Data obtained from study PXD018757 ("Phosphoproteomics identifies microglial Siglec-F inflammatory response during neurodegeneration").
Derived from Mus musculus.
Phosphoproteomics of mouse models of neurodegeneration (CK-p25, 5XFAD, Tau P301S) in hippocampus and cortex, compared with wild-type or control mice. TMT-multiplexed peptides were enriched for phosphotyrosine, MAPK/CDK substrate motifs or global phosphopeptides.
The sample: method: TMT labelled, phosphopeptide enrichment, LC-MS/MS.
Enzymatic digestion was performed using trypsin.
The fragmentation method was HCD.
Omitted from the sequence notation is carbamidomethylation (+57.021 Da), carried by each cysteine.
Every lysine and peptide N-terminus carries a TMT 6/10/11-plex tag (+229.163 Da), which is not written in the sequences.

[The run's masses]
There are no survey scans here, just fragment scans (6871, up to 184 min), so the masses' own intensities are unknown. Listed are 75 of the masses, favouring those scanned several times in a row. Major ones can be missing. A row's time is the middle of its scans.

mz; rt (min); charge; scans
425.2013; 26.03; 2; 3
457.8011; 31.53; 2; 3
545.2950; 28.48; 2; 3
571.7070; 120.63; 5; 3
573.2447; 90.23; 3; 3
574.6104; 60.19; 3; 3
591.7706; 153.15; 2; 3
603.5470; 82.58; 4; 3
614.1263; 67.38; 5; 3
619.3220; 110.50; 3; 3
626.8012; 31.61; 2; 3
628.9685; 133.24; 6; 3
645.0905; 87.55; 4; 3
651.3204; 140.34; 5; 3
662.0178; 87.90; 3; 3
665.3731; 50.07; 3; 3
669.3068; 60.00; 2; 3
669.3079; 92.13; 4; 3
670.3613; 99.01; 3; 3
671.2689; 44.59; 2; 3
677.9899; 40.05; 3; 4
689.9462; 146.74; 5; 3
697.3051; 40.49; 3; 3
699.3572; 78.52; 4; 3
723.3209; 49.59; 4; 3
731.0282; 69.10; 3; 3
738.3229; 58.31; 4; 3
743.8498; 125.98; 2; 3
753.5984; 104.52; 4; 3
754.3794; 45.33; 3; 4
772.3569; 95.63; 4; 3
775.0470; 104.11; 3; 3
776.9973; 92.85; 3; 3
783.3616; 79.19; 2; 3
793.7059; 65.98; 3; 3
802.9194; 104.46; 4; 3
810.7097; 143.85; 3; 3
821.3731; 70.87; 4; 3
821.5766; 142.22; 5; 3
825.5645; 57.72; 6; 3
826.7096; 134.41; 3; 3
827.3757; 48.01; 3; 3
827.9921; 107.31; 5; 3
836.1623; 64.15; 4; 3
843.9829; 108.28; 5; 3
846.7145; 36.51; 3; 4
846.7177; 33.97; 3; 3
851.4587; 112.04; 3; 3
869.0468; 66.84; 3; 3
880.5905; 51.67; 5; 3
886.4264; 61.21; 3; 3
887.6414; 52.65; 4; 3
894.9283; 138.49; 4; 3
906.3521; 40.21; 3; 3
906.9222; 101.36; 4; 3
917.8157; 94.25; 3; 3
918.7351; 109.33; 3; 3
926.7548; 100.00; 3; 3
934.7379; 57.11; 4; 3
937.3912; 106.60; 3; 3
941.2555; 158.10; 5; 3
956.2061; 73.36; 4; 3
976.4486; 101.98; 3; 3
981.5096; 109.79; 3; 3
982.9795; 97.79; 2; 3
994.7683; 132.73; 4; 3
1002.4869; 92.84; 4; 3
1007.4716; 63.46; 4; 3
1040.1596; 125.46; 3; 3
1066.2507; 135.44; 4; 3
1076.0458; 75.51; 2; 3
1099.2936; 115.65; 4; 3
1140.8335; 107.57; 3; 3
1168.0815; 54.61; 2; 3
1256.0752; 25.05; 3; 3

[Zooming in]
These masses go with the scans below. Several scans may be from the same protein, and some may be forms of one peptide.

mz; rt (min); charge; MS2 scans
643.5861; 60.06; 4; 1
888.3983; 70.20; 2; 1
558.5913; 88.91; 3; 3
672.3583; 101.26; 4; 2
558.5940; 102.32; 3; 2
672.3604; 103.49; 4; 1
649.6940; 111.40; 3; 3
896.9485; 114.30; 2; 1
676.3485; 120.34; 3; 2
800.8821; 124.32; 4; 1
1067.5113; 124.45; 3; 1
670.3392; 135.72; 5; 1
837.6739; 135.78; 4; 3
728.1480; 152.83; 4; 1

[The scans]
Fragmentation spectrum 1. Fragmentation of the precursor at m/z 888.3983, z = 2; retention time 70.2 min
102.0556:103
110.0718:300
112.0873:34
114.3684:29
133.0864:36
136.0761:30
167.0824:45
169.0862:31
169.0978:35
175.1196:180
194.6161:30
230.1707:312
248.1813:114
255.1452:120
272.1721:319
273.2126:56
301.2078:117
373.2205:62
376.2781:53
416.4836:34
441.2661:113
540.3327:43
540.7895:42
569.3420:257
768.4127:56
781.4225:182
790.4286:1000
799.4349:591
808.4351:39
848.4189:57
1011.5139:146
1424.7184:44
Proposed peptide: AAS(+79.97)VECIS(+79.97)PVTPR (highly likely)
From: SHC-transforming protein 3 (Shc3, Q61120)
Ion assignments: 102.06 Imm-E, 112.09 Imm-R-NH3, 175.12 y1, 230.17 cleaved tag, 255.15 y2-NH3, 272.17 y2, 273.21 a1, 301.21 b1, 373.22 y3, 441.27 b3-H3PO4, 540.33 b4-H3PO4, 569.34 y5

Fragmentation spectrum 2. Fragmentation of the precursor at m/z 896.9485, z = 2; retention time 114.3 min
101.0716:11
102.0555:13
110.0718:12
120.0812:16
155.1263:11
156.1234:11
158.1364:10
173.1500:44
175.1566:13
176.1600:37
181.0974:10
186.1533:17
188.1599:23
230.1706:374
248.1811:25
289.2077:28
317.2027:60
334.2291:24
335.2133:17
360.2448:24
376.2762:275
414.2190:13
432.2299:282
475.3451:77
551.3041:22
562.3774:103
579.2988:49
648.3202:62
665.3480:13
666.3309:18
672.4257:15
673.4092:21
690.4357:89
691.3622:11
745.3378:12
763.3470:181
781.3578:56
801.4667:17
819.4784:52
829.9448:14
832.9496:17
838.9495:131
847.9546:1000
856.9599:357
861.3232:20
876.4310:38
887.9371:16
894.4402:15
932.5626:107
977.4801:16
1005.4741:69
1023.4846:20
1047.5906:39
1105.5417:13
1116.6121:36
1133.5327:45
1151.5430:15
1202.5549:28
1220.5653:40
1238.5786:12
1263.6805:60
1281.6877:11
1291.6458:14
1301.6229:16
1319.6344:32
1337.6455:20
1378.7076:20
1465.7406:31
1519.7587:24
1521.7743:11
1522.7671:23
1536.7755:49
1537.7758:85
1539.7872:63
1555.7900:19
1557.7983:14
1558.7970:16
Proposed peptide: SDFS(+79.97)DLEQSVK (almost certain)
From: Semaphorin-4D (Sema4d, O09126)
Ion assignments: 101.07 Imm-Q, 102.06 Imm-E, 120.08 Imm-F, 230.17 cleaved tag, 289.21 a1, 317.20 b1, 376.28 y1, 414.22 b2-H2O, 432.23 b2, 475.35 y2, 551.30 a3, 562.38 y3, 579.30 b3, 648.32 b4-H3PO4, 672.43 y4-H2O, 673.41 y4-NH3, 690.44 y4, 763.35 b5-H3PO4, 801.47 y5-H2O, 819.48 y5, 847.95 parent-H3PO4^2+, 861.32 b5, 876.43 b6-H3PO4, 887.94 parent-H2O^2+, 932.56 y6, 1005.47 b7-H3PO4, 1047.59 y7, 1116.61 y8-H3PO4, 1133.53 b8-H3PO4, 1220.57 b9-H3PO4, 1263.68 y9-H3PO4, 1319.63 b10-H3PO4, 1378.71 y10-H3PO4

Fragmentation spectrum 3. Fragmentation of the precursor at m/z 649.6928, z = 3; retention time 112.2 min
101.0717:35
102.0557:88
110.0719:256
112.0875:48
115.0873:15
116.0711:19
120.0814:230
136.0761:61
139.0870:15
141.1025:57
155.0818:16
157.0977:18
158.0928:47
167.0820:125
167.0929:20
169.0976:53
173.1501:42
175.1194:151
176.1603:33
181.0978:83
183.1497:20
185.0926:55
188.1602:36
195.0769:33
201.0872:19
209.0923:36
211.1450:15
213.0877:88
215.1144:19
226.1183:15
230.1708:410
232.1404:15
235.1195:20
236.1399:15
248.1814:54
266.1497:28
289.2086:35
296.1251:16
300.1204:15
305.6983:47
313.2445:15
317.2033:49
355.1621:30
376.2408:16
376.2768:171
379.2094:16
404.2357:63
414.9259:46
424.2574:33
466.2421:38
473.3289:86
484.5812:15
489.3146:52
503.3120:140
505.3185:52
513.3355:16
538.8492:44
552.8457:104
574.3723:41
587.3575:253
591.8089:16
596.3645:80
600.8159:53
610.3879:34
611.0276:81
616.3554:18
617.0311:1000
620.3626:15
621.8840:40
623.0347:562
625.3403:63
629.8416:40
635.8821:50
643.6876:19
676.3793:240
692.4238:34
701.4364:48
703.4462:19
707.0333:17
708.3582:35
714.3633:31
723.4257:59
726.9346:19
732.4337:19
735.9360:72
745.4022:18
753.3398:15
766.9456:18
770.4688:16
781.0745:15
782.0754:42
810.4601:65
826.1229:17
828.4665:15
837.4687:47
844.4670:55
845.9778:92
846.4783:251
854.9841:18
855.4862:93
Proposed peptide: SSPFKVS(+79.97)PLSFGR (almost certain)
From: Caveolae-associated protein 2 (Cavin2, Q63918)
Ion assignments: 112.09 Imm-R-NH3, 120.08 Imm-F, 158.09 y1-NH3, 175.12 y1, 215.11 y2-NH3, 230.17 cleaved tag, 232.14 y2, 289.21 a1, 317.20 b1, 376.24 a2, 379.21 y3, 404.24 b2, 466.24 y4, 503.31 b5^2+, 552.85 b6^2+, 587.36 b7-H3PO4^2+, 617.03 parent-H3PO4^3+, 635.88 b8-H3PO4^2+, 643.69 parent-H2O^3+, 676.38 y6, 692.42 b9-H3PO4^2+, 723.43 y11-H3PO4^2+, 735.94 b10-H3PO4^2+, 745.40 y7-H3PO4, 766.95 y12-H3PO4^2+, 844.47 y8-H3PO4

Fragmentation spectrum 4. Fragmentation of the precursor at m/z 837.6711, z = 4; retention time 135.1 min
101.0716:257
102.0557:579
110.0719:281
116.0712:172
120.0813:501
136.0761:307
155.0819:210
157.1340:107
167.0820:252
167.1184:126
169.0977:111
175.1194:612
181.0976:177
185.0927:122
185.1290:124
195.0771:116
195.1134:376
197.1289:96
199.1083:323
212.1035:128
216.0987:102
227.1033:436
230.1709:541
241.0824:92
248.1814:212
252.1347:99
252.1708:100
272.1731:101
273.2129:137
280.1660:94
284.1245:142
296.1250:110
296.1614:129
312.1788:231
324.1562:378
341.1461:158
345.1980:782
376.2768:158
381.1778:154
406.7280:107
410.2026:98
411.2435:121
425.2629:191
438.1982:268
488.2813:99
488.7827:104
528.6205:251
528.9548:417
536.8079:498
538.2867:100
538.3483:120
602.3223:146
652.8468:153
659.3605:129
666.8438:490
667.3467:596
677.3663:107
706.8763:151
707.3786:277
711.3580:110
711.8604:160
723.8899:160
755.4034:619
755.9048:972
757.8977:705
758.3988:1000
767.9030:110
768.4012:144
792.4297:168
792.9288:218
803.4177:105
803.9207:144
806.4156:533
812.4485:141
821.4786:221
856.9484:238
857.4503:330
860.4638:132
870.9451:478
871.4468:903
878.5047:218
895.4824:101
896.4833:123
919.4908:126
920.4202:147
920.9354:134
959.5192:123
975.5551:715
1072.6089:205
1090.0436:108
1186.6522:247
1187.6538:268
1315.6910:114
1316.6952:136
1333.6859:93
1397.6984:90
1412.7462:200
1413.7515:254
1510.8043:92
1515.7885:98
Proposed peptide: DPVRDFPFELS(+79.97)PEPPEGGPPGPWILHR (almost certain)
From: N-terminal kinase-like protein (Scyl1, Q9EQC5)
Ion assignments: 102.06 Imm-E, 110.07 Imm-H, 120.08 Imm-F, 175.12 y1, 212.10 int. GGP, 230.17 cleaved tag, 252.13 int. GPP, 284.12 int. PEG, 312.18 y2, 324.16 int. PEP, 341.15 int. PEGG, 345.20 b1, 381.18 int. PPEG, 406.73 b5^2+, 411.24 y6^2+, 425.26 y3, 438.20 int. PPEGG, 488.28 y8^2+, 488.78 y8^2+ isotope, 536.81 y9^2+, 538.35 y4, 602.32 b8^2+, 666.84 b9^2+, 667.35 b9^2+ isotope, 706.88 y13^2+, 755.40 y14^2+, 755.90 y14^2+ isotope, 757.90 b11-H3PO4^2+, 758.40 b11-H3PO4^2+ isotope, 812.45 b5, 821.48 y6, 870.95 b13-H3PO4^2+, 871.45 b13-H3PO4^2+ isotope, 878.50 y7, 959.52 b6, 975.56 y8, 1072.61 y9, 1186.65 y11, 1187.65 y11 isotope, 1315.69 y12, 1316.70 y12 isotope, 1412.75 y13, 1413.75 y13 isotope

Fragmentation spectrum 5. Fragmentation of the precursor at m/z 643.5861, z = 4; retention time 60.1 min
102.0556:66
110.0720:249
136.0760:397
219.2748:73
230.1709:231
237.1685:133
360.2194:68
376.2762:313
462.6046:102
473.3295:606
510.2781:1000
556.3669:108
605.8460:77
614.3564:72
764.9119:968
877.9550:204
Proposed peptide: RPKEEEWDPEYT(+79.97)PK (highly likely)
From: Bcl-2-associated transcription factor 1 (Bclaf1, Q8K019)
Ion assignments: 102.06 Imm-E, 136.08 Imm-Y, 230.17 cleaved tag, 237.17 y2^2+, 360.22 y4-H3PO4^2+, 376.28 y1, 473.33 y2, 510.28 b8^3+, 556.37 y3-H3PO4, 605.85 b6-NH3^2+, 614.36 b6^2+, 764.91 b8^2+, 877.96 b10^2+

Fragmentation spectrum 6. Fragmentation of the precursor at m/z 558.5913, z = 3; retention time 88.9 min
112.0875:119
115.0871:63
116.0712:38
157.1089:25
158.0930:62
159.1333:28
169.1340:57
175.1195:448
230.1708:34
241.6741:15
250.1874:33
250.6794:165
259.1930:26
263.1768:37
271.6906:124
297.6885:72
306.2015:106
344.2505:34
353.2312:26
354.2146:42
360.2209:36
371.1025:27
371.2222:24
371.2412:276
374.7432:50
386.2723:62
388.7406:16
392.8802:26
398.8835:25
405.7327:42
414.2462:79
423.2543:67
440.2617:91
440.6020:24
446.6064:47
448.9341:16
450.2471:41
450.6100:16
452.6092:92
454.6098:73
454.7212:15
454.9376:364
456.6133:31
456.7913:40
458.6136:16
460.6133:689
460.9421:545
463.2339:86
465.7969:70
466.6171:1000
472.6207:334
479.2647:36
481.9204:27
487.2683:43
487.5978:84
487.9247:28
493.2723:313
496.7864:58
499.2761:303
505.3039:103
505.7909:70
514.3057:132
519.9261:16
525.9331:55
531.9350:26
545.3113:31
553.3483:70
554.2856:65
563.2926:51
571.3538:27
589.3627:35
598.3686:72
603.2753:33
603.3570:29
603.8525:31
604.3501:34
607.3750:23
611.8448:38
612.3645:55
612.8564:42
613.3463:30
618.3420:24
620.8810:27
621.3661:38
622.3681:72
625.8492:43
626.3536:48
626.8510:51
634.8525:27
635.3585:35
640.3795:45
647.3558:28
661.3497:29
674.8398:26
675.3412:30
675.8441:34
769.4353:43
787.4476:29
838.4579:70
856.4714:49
Proposed peptide: unidentified

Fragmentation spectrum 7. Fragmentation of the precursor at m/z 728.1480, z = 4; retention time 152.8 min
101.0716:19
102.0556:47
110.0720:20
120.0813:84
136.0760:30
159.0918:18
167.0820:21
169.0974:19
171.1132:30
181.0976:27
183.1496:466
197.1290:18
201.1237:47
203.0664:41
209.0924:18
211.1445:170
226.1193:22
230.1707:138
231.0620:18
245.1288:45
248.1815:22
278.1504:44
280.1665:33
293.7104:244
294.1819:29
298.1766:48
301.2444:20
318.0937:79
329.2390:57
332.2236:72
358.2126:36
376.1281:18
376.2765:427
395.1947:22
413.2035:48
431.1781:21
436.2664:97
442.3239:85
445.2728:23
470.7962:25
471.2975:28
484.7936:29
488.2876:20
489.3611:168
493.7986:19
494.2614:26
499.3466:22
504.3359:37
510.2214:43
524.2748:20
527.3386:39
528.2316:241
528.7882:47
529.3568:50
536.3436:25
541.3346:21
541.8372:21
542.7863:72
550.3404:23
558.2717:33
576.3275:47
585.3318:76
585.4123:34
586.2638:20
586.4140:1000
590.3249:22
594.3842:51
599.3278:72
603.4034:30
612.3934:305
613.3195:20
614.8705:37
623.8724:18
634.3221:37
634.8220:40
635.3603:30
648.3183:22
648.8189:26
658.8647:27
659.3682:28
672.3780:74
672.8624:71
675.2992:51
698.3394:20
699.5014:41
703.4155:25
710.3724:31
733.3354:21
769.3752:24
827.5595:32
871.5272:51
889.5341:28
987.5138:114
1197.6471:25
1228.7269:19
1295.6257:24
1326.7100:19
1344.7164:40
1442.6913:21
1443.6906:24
Proposed peptide: VIST(+79.97)PPT(+79.97)PIFPISDDIGAIPIK (almost certain)
From: Receptor-type tyrosine-protein phosphatase zeta (Ptprz1, B9EKR1)
Ion assignments: 120.08 Imm-F, 171.11 int. IG, 183.15 int. PI-CO, 201.12 int. IS, 203.07 int. SD, 211.14 int. PI, 230.17 cleaved tag, 231.06 int. DD, 245.13 int. FP, 280.17 int. PIS-H2O, 293.71 y3^2+, 298.18 int. PIS, 301.24 a1, 318.09 int. SDD, 329.24 b1, 358.21 int. PIF, 376.13 int. T(+79.97)PP, 376.28 y1, 413.20 int. PISD, 431.18 int. ISDD, 442.32 b2, 471.30 int. IFPI, 489.36 y2, 528.23 int. PISDD, 529.36 b3, 586.26 int. PPT(+79.97)PI, 586.41 y3, 612.39 b4-H3PO4, 699.50 y4, 710.37 b4, 733.34 int. PPT(+79.97)PIF, 827.56 y6, 987.51 b7-H3PO4, 1197.65 b9-H3PO4, 1295.63 b9, 1344.72 b10-H3PO4, 1442.69 b10, 1443.69 b10 isotope

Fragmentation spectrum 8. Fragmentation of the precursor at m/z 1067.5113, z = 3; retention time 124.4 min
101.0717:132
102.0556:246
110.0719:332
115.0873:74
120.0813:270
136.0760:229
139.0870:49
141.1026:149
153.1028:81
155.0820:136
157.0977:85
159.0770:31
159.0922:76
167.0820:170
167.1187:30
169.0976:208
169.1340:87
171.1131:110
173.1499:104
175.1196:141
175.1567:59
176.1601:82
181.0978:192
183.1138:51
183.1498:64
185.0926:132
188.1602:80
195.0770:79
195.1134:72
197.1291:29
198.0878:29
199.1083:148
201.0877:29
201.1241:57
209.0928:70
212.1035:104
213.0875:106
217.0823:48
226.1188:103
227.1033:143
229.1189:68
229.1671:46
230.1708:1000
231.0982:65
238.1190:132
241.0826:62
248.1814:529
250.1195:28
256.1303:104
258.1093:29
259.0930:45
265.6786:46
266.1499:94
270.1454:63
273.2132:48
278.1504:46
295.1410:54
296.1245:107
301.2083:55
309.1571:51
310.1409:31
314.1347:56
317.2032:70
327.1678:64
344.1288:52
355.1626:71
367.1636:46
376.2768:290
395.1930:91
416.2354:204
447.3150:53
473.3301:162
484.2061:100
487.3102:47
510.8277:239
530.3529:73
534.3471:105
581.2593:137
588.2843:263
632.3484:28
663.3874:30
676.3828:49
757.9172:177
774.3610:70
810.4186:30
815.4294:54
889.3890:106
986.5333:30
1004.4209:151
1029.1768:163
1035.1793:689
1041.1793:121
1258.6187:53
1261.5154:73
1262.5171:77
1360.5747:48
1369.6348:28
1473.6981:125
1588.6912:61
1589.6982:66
Proposed peptide: ADGDWDDQEVLDYFS(+79.97)DKESAK (almost certain)
From: Bcl-2-associated transcription factor 1 (Bclaf1, Q8K019)
Ion assignments: 101.07 Imm-Q, 102.06 Imm-E, 120.08 Imm-F, 136.08 Imm-Y, 159.09 Imm-W, 230.17 cleaved tag, 273.21 a1, 301.21 b1, 376.28 y1, 416.24 b2, 447.32 y2, 510.83 y5^2+, 534.35 y3, 588.28 b4, 663.39 y4, 676.38 y8-H3PO4^2+, 757.92 y9-H3PO4^2+, 774.36 b5, 815.43 y10-H3PO4^2+, 889.39 b6, 1004.42 b7, 1261.52 b9, 1262.52 b9 isotope, 1360.57 b10, 1588.69 b12, 1589.70 b12 isotope

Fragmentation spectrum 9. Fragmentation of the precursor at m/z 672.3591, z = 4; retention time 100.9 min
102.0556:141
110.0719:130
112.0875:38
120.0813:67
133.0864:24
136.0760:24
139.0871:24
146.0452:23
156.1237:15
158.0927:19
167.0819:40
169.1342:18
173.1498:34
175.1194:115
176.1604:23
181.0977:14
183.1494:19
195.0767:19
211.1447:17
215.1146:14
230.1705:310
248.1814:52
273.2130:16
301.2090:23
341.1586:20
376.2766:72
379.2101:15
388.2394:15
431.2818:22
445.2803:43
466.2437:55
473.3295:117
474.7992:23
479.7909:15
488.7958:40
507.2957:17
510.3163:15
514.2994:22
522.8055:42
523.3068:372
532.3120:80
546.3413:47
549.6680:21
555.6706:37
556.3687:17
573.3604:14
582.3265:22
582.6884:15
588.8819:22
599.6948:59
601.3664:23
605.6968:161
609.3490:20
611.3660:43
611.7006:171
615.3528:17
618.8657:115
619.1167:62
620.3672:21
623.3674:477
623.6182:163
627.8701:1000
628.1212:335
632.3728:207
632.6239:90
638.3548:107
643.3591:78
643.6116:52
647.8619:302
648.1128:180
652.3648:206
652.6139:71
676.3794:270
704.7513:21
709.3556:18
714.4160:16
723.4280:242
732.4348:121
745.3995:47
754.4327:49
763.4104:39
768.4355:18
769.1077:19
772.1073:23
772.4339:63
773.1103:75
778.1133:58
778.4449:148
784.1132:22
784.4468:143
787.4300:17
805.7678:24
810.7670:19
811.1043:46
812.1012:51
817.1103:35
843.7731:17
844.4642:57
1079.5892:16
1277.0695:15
Against scan 3, the neutral mass is about 739.35 Da heavier. Recurring here: scan 3's y1, y3, y4 and y6.
Proposed peptide: ASSGKSS(+79.97)PFKVS(+79.97)PLSFGR (highly likely); or ASSGKS(+79.97)SPFKVS(+79.97)PLSFGR (less likely)
The fragments leave the site open.
From: Caveolae-associated protein 2 (Cavin2, Q63918)
Ion assignments (best match): 112.09 Imm-R-NH3, 120.08 Imm-F, 158.09 y1-NH3, 175.12 y1, 215.11 y2-NH3, 230.17 cleaved tag, 273.21 a1, 301.21 b1, 379.21 y3, 388.24 b2, 445.28 b5^2+, 466.24 y4, 479.79 b6-H2O^2+, 488.80 b6^2+, 523.31 b7-H3PO4^2+, 582.33 b10^3+, 601.37 y9-H3PO4^2+, 615.35 b11^3+, 647.86 parent-H3PO4^4+, 648.11 parent-H3PO4^4+ isotope, 676.38 y6, 709.36 int. KSS(+79.97)P, 723.43 y11-H3PO4^2+, 745.40 y7-H3PO4, 763.41 y11-H2O^2+, 844.46 y8-H3PO4

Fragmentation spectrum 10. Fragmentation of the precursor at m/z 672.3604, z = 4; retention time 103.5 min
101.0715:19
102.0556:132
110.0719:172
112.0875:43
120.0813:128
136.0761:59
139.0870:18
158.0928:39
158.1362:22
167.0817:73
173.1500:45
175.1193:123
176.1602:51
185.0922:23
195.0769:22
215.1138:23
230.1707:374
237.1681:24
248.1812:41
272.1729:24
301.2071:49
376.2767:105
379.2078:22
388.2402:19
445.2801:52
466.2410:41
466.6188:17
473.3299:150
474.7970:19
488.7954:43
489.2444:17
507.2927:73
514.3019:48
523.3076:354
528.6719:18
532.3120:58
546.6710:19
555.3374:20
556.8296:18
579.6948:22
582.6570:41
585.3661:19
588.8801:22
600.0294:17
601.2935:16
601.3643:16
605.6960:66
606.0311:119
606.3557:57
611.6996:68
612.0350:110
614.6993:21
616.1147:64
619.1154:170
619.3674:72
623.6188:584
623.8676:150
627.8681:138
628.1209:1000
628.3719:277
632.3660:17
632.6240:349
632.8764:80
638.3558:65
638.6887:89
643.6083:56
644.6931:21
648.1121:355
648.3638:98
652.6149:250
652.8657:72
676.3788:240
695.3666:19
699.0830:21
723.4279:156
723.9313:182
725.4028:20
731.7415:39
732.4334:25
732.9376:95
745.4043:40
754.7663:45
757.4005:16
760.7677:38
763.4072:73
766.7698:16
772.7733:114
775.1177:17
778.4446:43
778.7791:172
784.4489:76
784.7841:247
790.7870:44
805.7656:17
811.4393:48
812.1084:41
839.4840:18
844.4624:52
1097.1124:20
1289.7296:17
The same precursor as scan 9, but 3 min later. Recurring here: that scan's b1, b2, b5^2+, b6^2+, y1, y3, y4 and y6.
Proposed peptide: ASSGKSS(+79.97)PFKVS(+79.97)PLSFGR (almost certain)
From: Caveolae-associated protein 2 (Cavin2, Q63918)
Ion assignments: 112.09 Imm-R-NH3, 120.08 Imm-F, 158.09 y1-NH3, 175.12 y1, 215.11 y2-NH3, 230.17 cleaved tag, 301.21 b1, 379.21 y3, 388.24 b2, 445.28 b5^2+, 466.24 y4, 488.80 b6^2+, 523.31 b7-H3PO4^2+, 601.36 y9-H3PO4^2+, 676.38 y6, 723.43 y11-H3PO4^2+, 723.93 y11-H3PO4^2+ isotope, 745.40 y7-H3PO4, 763.41 y11-H2O^2+, 844.46 y8-H3PO4, 1289.73 b9-H3PO4

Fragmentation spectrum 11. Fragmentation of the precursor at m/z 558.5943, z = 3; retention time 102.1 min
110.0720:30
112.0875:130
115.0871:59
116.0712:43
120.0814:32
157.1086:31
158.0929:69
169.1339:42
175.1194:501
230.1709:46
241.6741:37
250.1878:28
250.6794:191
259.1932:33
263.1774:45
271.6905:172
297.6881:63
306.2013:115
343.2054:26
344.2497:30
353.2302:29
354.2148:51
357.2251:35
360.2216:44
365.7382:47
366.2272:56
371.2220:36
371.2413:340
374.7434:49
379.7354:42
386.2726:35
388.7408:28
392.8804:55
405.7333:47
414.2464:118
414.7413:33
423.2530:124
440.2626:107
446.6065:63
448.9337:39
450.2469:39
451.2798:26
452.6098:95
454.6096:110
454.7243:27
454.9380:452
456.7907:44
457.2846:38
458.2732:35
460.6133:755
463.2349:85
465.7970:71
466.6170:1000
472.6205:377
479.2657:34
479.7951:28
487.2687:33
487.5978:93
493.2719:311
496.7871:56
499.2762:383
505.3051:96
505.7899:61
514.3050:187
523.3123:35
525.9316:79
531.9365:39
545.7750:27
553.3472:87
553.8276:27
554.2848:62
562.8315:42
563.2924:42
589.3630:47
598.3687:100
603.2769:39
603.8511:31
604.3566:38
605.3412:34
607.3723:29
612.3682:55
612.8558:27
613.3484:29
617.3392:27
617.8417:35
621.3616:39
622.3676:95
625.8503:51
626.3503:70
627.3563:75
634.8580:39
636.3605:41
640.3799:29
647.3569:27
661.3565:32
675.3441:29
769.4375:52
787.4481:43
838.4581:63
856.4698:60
Proposed peptide: no reliable match

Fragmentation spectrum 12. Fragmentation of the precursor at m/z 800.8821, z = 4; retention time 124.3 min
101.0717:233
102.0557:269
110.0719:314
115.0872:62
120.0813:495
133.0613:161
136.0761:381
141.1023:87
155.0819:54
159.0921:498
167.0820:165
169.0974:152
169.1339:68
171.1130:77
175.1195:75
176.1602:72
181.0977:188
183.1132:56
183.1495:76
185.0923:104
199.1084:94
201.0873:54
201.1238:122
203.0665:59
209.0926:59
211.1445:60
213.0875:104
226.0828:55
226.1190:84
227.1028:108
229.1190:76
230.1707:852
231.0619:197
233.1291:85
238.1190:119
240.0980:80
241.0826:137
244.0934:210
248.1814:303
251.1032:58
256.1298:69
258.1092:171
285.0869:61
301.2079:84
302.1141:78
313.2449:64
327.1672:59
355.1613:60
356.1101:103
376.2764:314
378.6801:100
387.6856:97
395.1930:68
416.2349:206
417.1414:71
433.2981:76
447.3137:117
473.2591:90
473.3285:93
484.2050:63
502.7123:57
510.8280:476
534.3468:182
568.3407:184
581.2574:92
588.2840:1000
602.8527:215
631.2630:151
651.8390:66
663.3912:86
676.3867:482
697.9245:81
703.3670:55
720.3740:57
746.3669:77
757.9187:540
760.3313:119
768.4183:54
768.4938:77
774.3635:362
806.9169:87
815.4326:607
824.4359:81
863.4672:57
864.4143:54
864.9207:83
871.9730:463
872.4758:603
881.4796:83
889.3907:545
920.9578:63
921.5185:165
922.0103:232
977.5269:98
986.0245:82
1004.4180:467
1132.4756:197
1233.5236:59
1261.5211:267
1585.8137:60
Same neutral mass as scan 8, at another charge and at about the same time. Shared peaks include scan 8's b6, b7, b9, y1, y2, y3, y4 and y5^2+.
Proposed peptide: ADGDWDDQEVLDYFS(+79.97)DKESAK (almost certain)
From: Bcl-2-associated transcription factor 1 (Bclaf1, Q8K019)
Ion assignments: 101.07 Imm-Q, 102.06 Imm-E, 120.08 Imm-F, 136.08 Imm-Y, 159.09 Imm-W, 201.12 int. EV-CO, 203.07 int. DD-CO, 229.12 int. EV, 230.17 cleaved tag, 231.06 int. DD, 240.10 int. QE-H2O, 244.09 int. DQ, 258.11 int. QE, 301.21 b1, 302.11 int. DW, 376.28 y1, 416.23 b2, 417.14 int. DWD, 447.31 y2, 473.26 b3, 510.83 y5^2+, 534.35 y3, 568.34 y6^2+, 588.28 b4, 602.85 y7-H3PO4^2+, 651.84 y7^2+, 663.39 y4, 676.39 y8-H3PO4^2+, 746.37 a5, 757.92 y9-H3PO4^2+, 774.36 b5, 815.43 y10-H3PO4^2+, 864.41 y10^2+, 864.92 y10^2+ isotope, 871.97 y11-H3PO4^2+, 872.48 y11-H3PO4^2+ isotope, 889.39 b6, 920.96 y11^2+, 986.02 y13-H3PO4^2+, 1004.42 b7, 1132.48 b8, 1233.52 a9, 1261.52 b9

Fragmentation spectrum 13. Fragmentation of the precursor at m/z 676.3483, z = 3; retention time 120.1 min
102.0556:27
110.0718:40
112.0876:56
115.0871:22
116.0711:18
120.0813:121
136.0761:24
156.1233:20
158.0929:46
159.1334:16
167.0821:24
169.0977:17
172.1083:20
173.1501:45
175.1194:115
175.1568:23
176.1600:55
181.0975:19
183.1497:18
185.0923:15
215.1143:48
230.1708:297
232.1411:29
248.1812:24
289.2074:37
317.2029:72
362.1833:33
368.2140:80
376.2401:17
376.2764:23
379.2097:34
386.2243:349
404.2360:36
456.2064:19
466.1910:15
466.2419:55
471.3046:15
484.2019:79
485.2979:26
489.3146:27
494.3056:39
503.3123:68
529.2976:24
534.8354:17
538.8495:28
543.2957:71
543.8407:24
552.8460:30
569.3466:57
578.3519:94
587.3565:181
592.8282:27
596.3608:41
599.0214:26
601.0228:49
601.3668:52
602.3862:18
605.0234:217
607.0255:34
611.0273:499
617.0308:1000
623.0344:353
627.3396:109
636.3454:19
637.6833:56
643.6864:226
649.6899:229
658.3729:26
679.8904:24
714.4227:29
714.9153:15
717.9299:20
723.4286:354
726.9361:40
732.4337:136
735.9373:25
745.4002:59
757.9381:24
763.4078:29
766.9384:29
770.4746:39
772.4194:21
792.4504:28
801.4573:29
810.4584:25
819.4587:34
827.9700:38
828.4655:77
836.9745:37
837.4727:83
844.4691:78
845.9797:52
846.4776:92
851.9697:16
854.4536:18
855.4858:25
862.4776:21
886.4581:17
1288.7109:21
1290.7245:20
Against scan 3, this peptide measures about 79.97 Da heavier. The peaks in common include that scan's b1, y1, y2, y3 and y4. Shifted by that mass, divided by the ion's charge: that scan's b2 to 484.20, b5^2+ to 543.30, b6^2+ to 592.83.
Proposed peptide: SS(+79.97)PFKVS(+79.97)PLSFGR (highly likely); or SS(+79.97)PFKVSPLS(+79.97)FGR (less likely)
The fragments leave the site open.
From: Caveolae-associated protein 2 (Cavin2, Q63918)
Ion assignments (best match): 112.09 Imm-R-NH3, 120.08 Imm-F, 158.09 y1-NH3, 175.12 y1, 215.11 y2-NH3, 230.17 cleaved tag, 232.14 y2, 289.21 a1, 317.20 b1, 362.18 y3-NH3, 379.21 y3, 386.22 b2-H3PO4, 456.21 a2, 466.19 b2-H2O, 466.24 y4, 484.20 b2, 494.31 b5-H3PO4^2+, 543.30 b5^2+, 543.84 b6-H3PO4^2+, 592.83 b6^2+, 601.37 y9-H3PO4^2+, 602.39 int. PFK, 627.34 b7-H3PO4^2+, 643.69 parent-H3PO4^3+, 658.37 y6-H2O, 723.43 y11-H3PO4^2+, 745.40 y7-H3PO4, 763.41 y11-H2O^2+, 772.42 y11^2+, 844.47 y8-H3PO4

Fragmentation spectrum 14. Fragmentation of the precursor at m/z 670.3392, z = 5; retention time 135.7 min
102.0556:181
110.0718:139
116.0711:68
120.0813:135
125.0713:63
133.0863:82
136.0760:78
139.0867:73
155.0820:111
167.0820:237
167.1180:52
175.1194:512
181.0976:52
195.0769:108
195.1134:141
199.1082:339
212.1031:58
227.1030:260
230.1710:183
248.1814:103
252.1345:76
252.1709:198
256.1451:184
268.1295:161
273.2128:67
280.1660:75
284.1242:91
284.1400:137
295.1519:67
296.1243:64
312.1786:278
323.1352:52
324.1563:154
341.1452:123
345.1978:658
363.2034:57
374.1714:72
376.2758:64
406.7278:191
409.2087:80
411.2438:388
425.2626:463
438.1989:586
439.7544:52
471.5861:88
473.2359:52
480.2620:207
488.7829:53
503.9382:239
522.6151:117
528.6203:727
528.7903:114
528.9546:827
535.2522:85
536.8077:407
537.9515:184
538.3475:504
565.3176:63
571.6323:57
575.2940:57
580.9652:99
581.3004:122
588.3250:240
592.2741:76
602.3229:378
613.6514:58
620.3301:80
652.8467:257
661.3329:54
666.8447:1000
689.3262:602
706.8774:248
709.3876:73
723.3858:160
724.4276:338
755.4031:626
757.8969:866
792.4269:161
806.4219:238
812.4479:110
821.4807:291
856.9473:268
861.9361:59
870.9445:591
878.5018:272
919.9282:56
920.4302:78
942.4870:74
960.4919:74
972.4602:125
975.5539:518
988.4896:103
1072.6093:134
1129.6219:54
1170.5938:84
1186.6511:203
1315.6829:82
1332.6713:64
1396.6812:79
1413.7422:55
Same neutral mass as scan 4, in a different charge state. Recurring here: that scan's y7, y8, y9, y9^2+, y11, y12, y13^2+ and y14^2+.
Proposed peptide: DPVRDFPFELS(+79.97)PEPPEGGPPGPWILHR (almost certain)
From: N-terminal kinase-like protein (Scyl1, Q9EQC5)
Ion assignments: 102.06 Imm-E, 110.07 Imm-H, 120.08 Imm-F, 155.08 int. GP, 167.12 int. PP-CO, 175.12 y1, 195.11 int. PP, 199.11 int. PE-CO, 212.10 int. GGP, 227.10 int. PE, 230.17 cleaved tag, 252.13 int. GPP, 256.15 int. PW-CO, 284.12 int. PEG, 284.14 int. PW, 295.15 y2-NH3, 312.18 y2, 324.16 int. PEP, 341.15 int. PEGG, 345.20 b1, 374.17 int. PFE, 406.73 b5^2+, 411.24 y6^2+, 425.26 y3, 438.20 int. PPEGG, 439.75 y7^2+, 471.59 y13^3+, 480.26 b6^2+, 503.94 y14^3+, 528.79 b7^2+, 535.25 int. PPEGGP, 536.81 y9^2+, 538.35 y4, 565.32 y10^2+, 602.32 b8^2+, 666.84 b9^2+, 706.88 y13^2+, 723.39 b10^2+, 724.43 y5, 755.40 y14^2+, 757.90 b11-H3PO4^2+, 806.42 b12-H3PO4^2+, 812.45 b5, 821.48 y6, 870.94 b13-H3PO4^2+, 878.50 y7, 919.93 b13^2+, 920.43 b13^2+ isotope, 942.49 b6-NH3, 975.55 y8, 1072.61 y9, 1129.62 y10, 1186.65 y11, 1315.68 y12, 1332.67 b9

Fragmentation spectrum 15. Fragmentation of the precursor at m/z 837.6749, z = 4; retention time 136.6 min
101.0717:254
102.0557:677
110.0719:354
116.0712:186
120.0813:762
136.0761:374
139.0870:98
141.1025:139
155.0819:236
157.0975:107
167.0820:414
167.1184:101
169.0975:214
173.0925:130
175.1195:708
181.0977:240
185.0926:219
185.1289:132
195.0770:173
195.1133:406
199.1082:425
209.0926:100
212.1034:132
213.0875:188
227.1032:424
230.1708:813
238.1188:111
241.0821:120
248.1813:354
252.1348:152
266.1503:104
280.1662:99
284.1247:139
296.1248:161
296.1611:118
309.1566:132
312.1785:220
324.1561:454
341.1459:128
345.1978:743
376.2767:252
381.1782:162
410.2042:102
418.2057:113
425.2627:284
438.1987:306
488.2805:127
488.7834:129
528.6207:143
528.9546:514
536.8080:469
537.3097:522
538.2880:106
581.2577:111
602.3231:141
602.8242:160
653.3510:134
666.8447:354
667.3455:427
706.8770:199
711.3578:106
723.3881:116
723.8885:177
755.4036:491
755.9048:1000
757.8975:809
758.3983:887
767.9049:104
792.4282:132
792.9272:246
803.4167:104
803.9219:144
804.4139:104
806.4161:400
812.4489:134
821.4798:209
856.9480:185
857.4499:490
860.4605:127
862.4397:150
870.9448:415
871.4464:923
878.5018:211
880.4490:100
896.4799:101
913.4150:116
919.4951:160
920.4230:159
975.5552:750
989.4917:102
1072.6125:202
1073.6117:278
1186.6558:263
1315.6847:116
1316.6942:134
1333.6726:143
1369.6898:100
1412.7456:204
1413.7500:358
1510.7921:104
The same neutral mass as scan 14, at another charge. Recurring here: that scan's y7, y8, y9, y9^2+, y11, y12, y13^2+ and y14^2+.
Proposed peptide: DPVRDFPFELS(+79.97)PEPPEGGPPGPWILHR (almost certain)
From: N-terminal kinase-like protein (Scyl1, Q9EQC5)
Ion assignments: 102.06 Imm-E, 110.07 Imm-H, 120.08 Imm-F, 175.12 y1, 212.10 int. GGP, 230.17 cleaved tag, 252.13 int. GPP, 284.12 int. PEG, 309.16 int. GGPP, 312.18 y2, 324.16 int. PEP, 341.15 int. PEGG, 345.20 b1, 381.18 int. PPEG, 425.26 y3, 438.20 int. PPEGG, 488.28 y8^2+, 488.78 y8^2+ isotope, 536.81 y9^2+, 537.31 y9^2+ isotope, 602.32 b8^2+, 602.82 b8^2+ isotope, 666.84 b9^2+, 667.35 b9^2+ isotope, 706.88 y13^2+, 723.39 b10^2+, 723.89 b10^2+ isotope, 755.40 y14^2+, 757.90 b11-H3PO4^2+, 758.40 b11-H3PO4^2+ isotope, 812.45 b5, 821.48 y6, 870.94 b13-H3PO4^2+, 878.50 y7, 975.56 y8, 1072.61 y9, 1186.66 y11, 1315.68 y12, 1316.69 y12 isotope, 1412.75 y13

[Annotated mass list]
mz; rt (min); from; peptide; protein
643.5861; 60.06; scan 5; RPKEEEWDPEYT(+79.97)PK; Bclaf1
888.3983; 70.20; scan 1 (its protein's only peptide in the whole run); AAS(+79.97)VECIS(+79.97)PVTPR; Shc3 (rests on one peptide)
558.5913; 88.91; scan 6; not assigned; -
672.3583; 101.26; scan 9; ASSGKSS(+79.97)PFKVS(+79.97)PLSFGR (site uncertain); Cavin2
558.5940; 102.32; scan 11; not assigned; -
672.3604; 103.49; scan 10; ASSGKSS(+79.97)PFKVS(+79.97)PLSFGR; Cavin2
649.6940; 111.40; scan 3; SSPFKVS(+79.97)PLSFGR; Cavin2
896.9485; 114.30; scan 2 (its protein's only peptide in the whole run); SDFS(+79.97)DLEQSVK; Sema4d (rests on one peptide)
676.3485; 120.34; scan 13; SS(+79.97)PFKVS(+79.97)PLSFGR (site uncertain); Cavin2
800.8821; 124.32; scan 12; ADGDWDDQEVLDYFS(+79.97)DKESAK; Bclaf1
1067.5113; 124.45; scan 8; ADGDWDDQEVLDYFS(+79.97)DKESAK; Bclaf1
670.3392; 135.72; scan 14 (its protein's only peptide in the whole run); DPVRDFPFELS(+79.97)PEPPEGGPPGPWILHR; Scyl1 (rests on one peptide)
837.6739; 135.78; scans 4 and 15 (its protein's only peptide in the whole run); DPVRDFPFELS(+79.97)PEPPEGGPPGPWILHR; Scyl1 (rests on one peptide)
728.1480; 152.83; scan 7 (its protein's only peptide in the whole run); VIST(+79.97)PPT(+79.97)PIFPISDDIGAIPIK; Ptprz1 (rests on one peptide)

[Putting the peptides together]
- Scans 3, 9, 10 and 13: 2 peptides of Caveolae-associated protein 2 (Cavin2, Q63918). These scans cover residues 282-299 of its 418 residues.
- Scans 5, 8 and 12: 2 peptides of Bcl-2-associated transcription factor 1 (Bclaf1, Q8K019). These scans cover residues 369-389 and 828-841 of its 919 residues.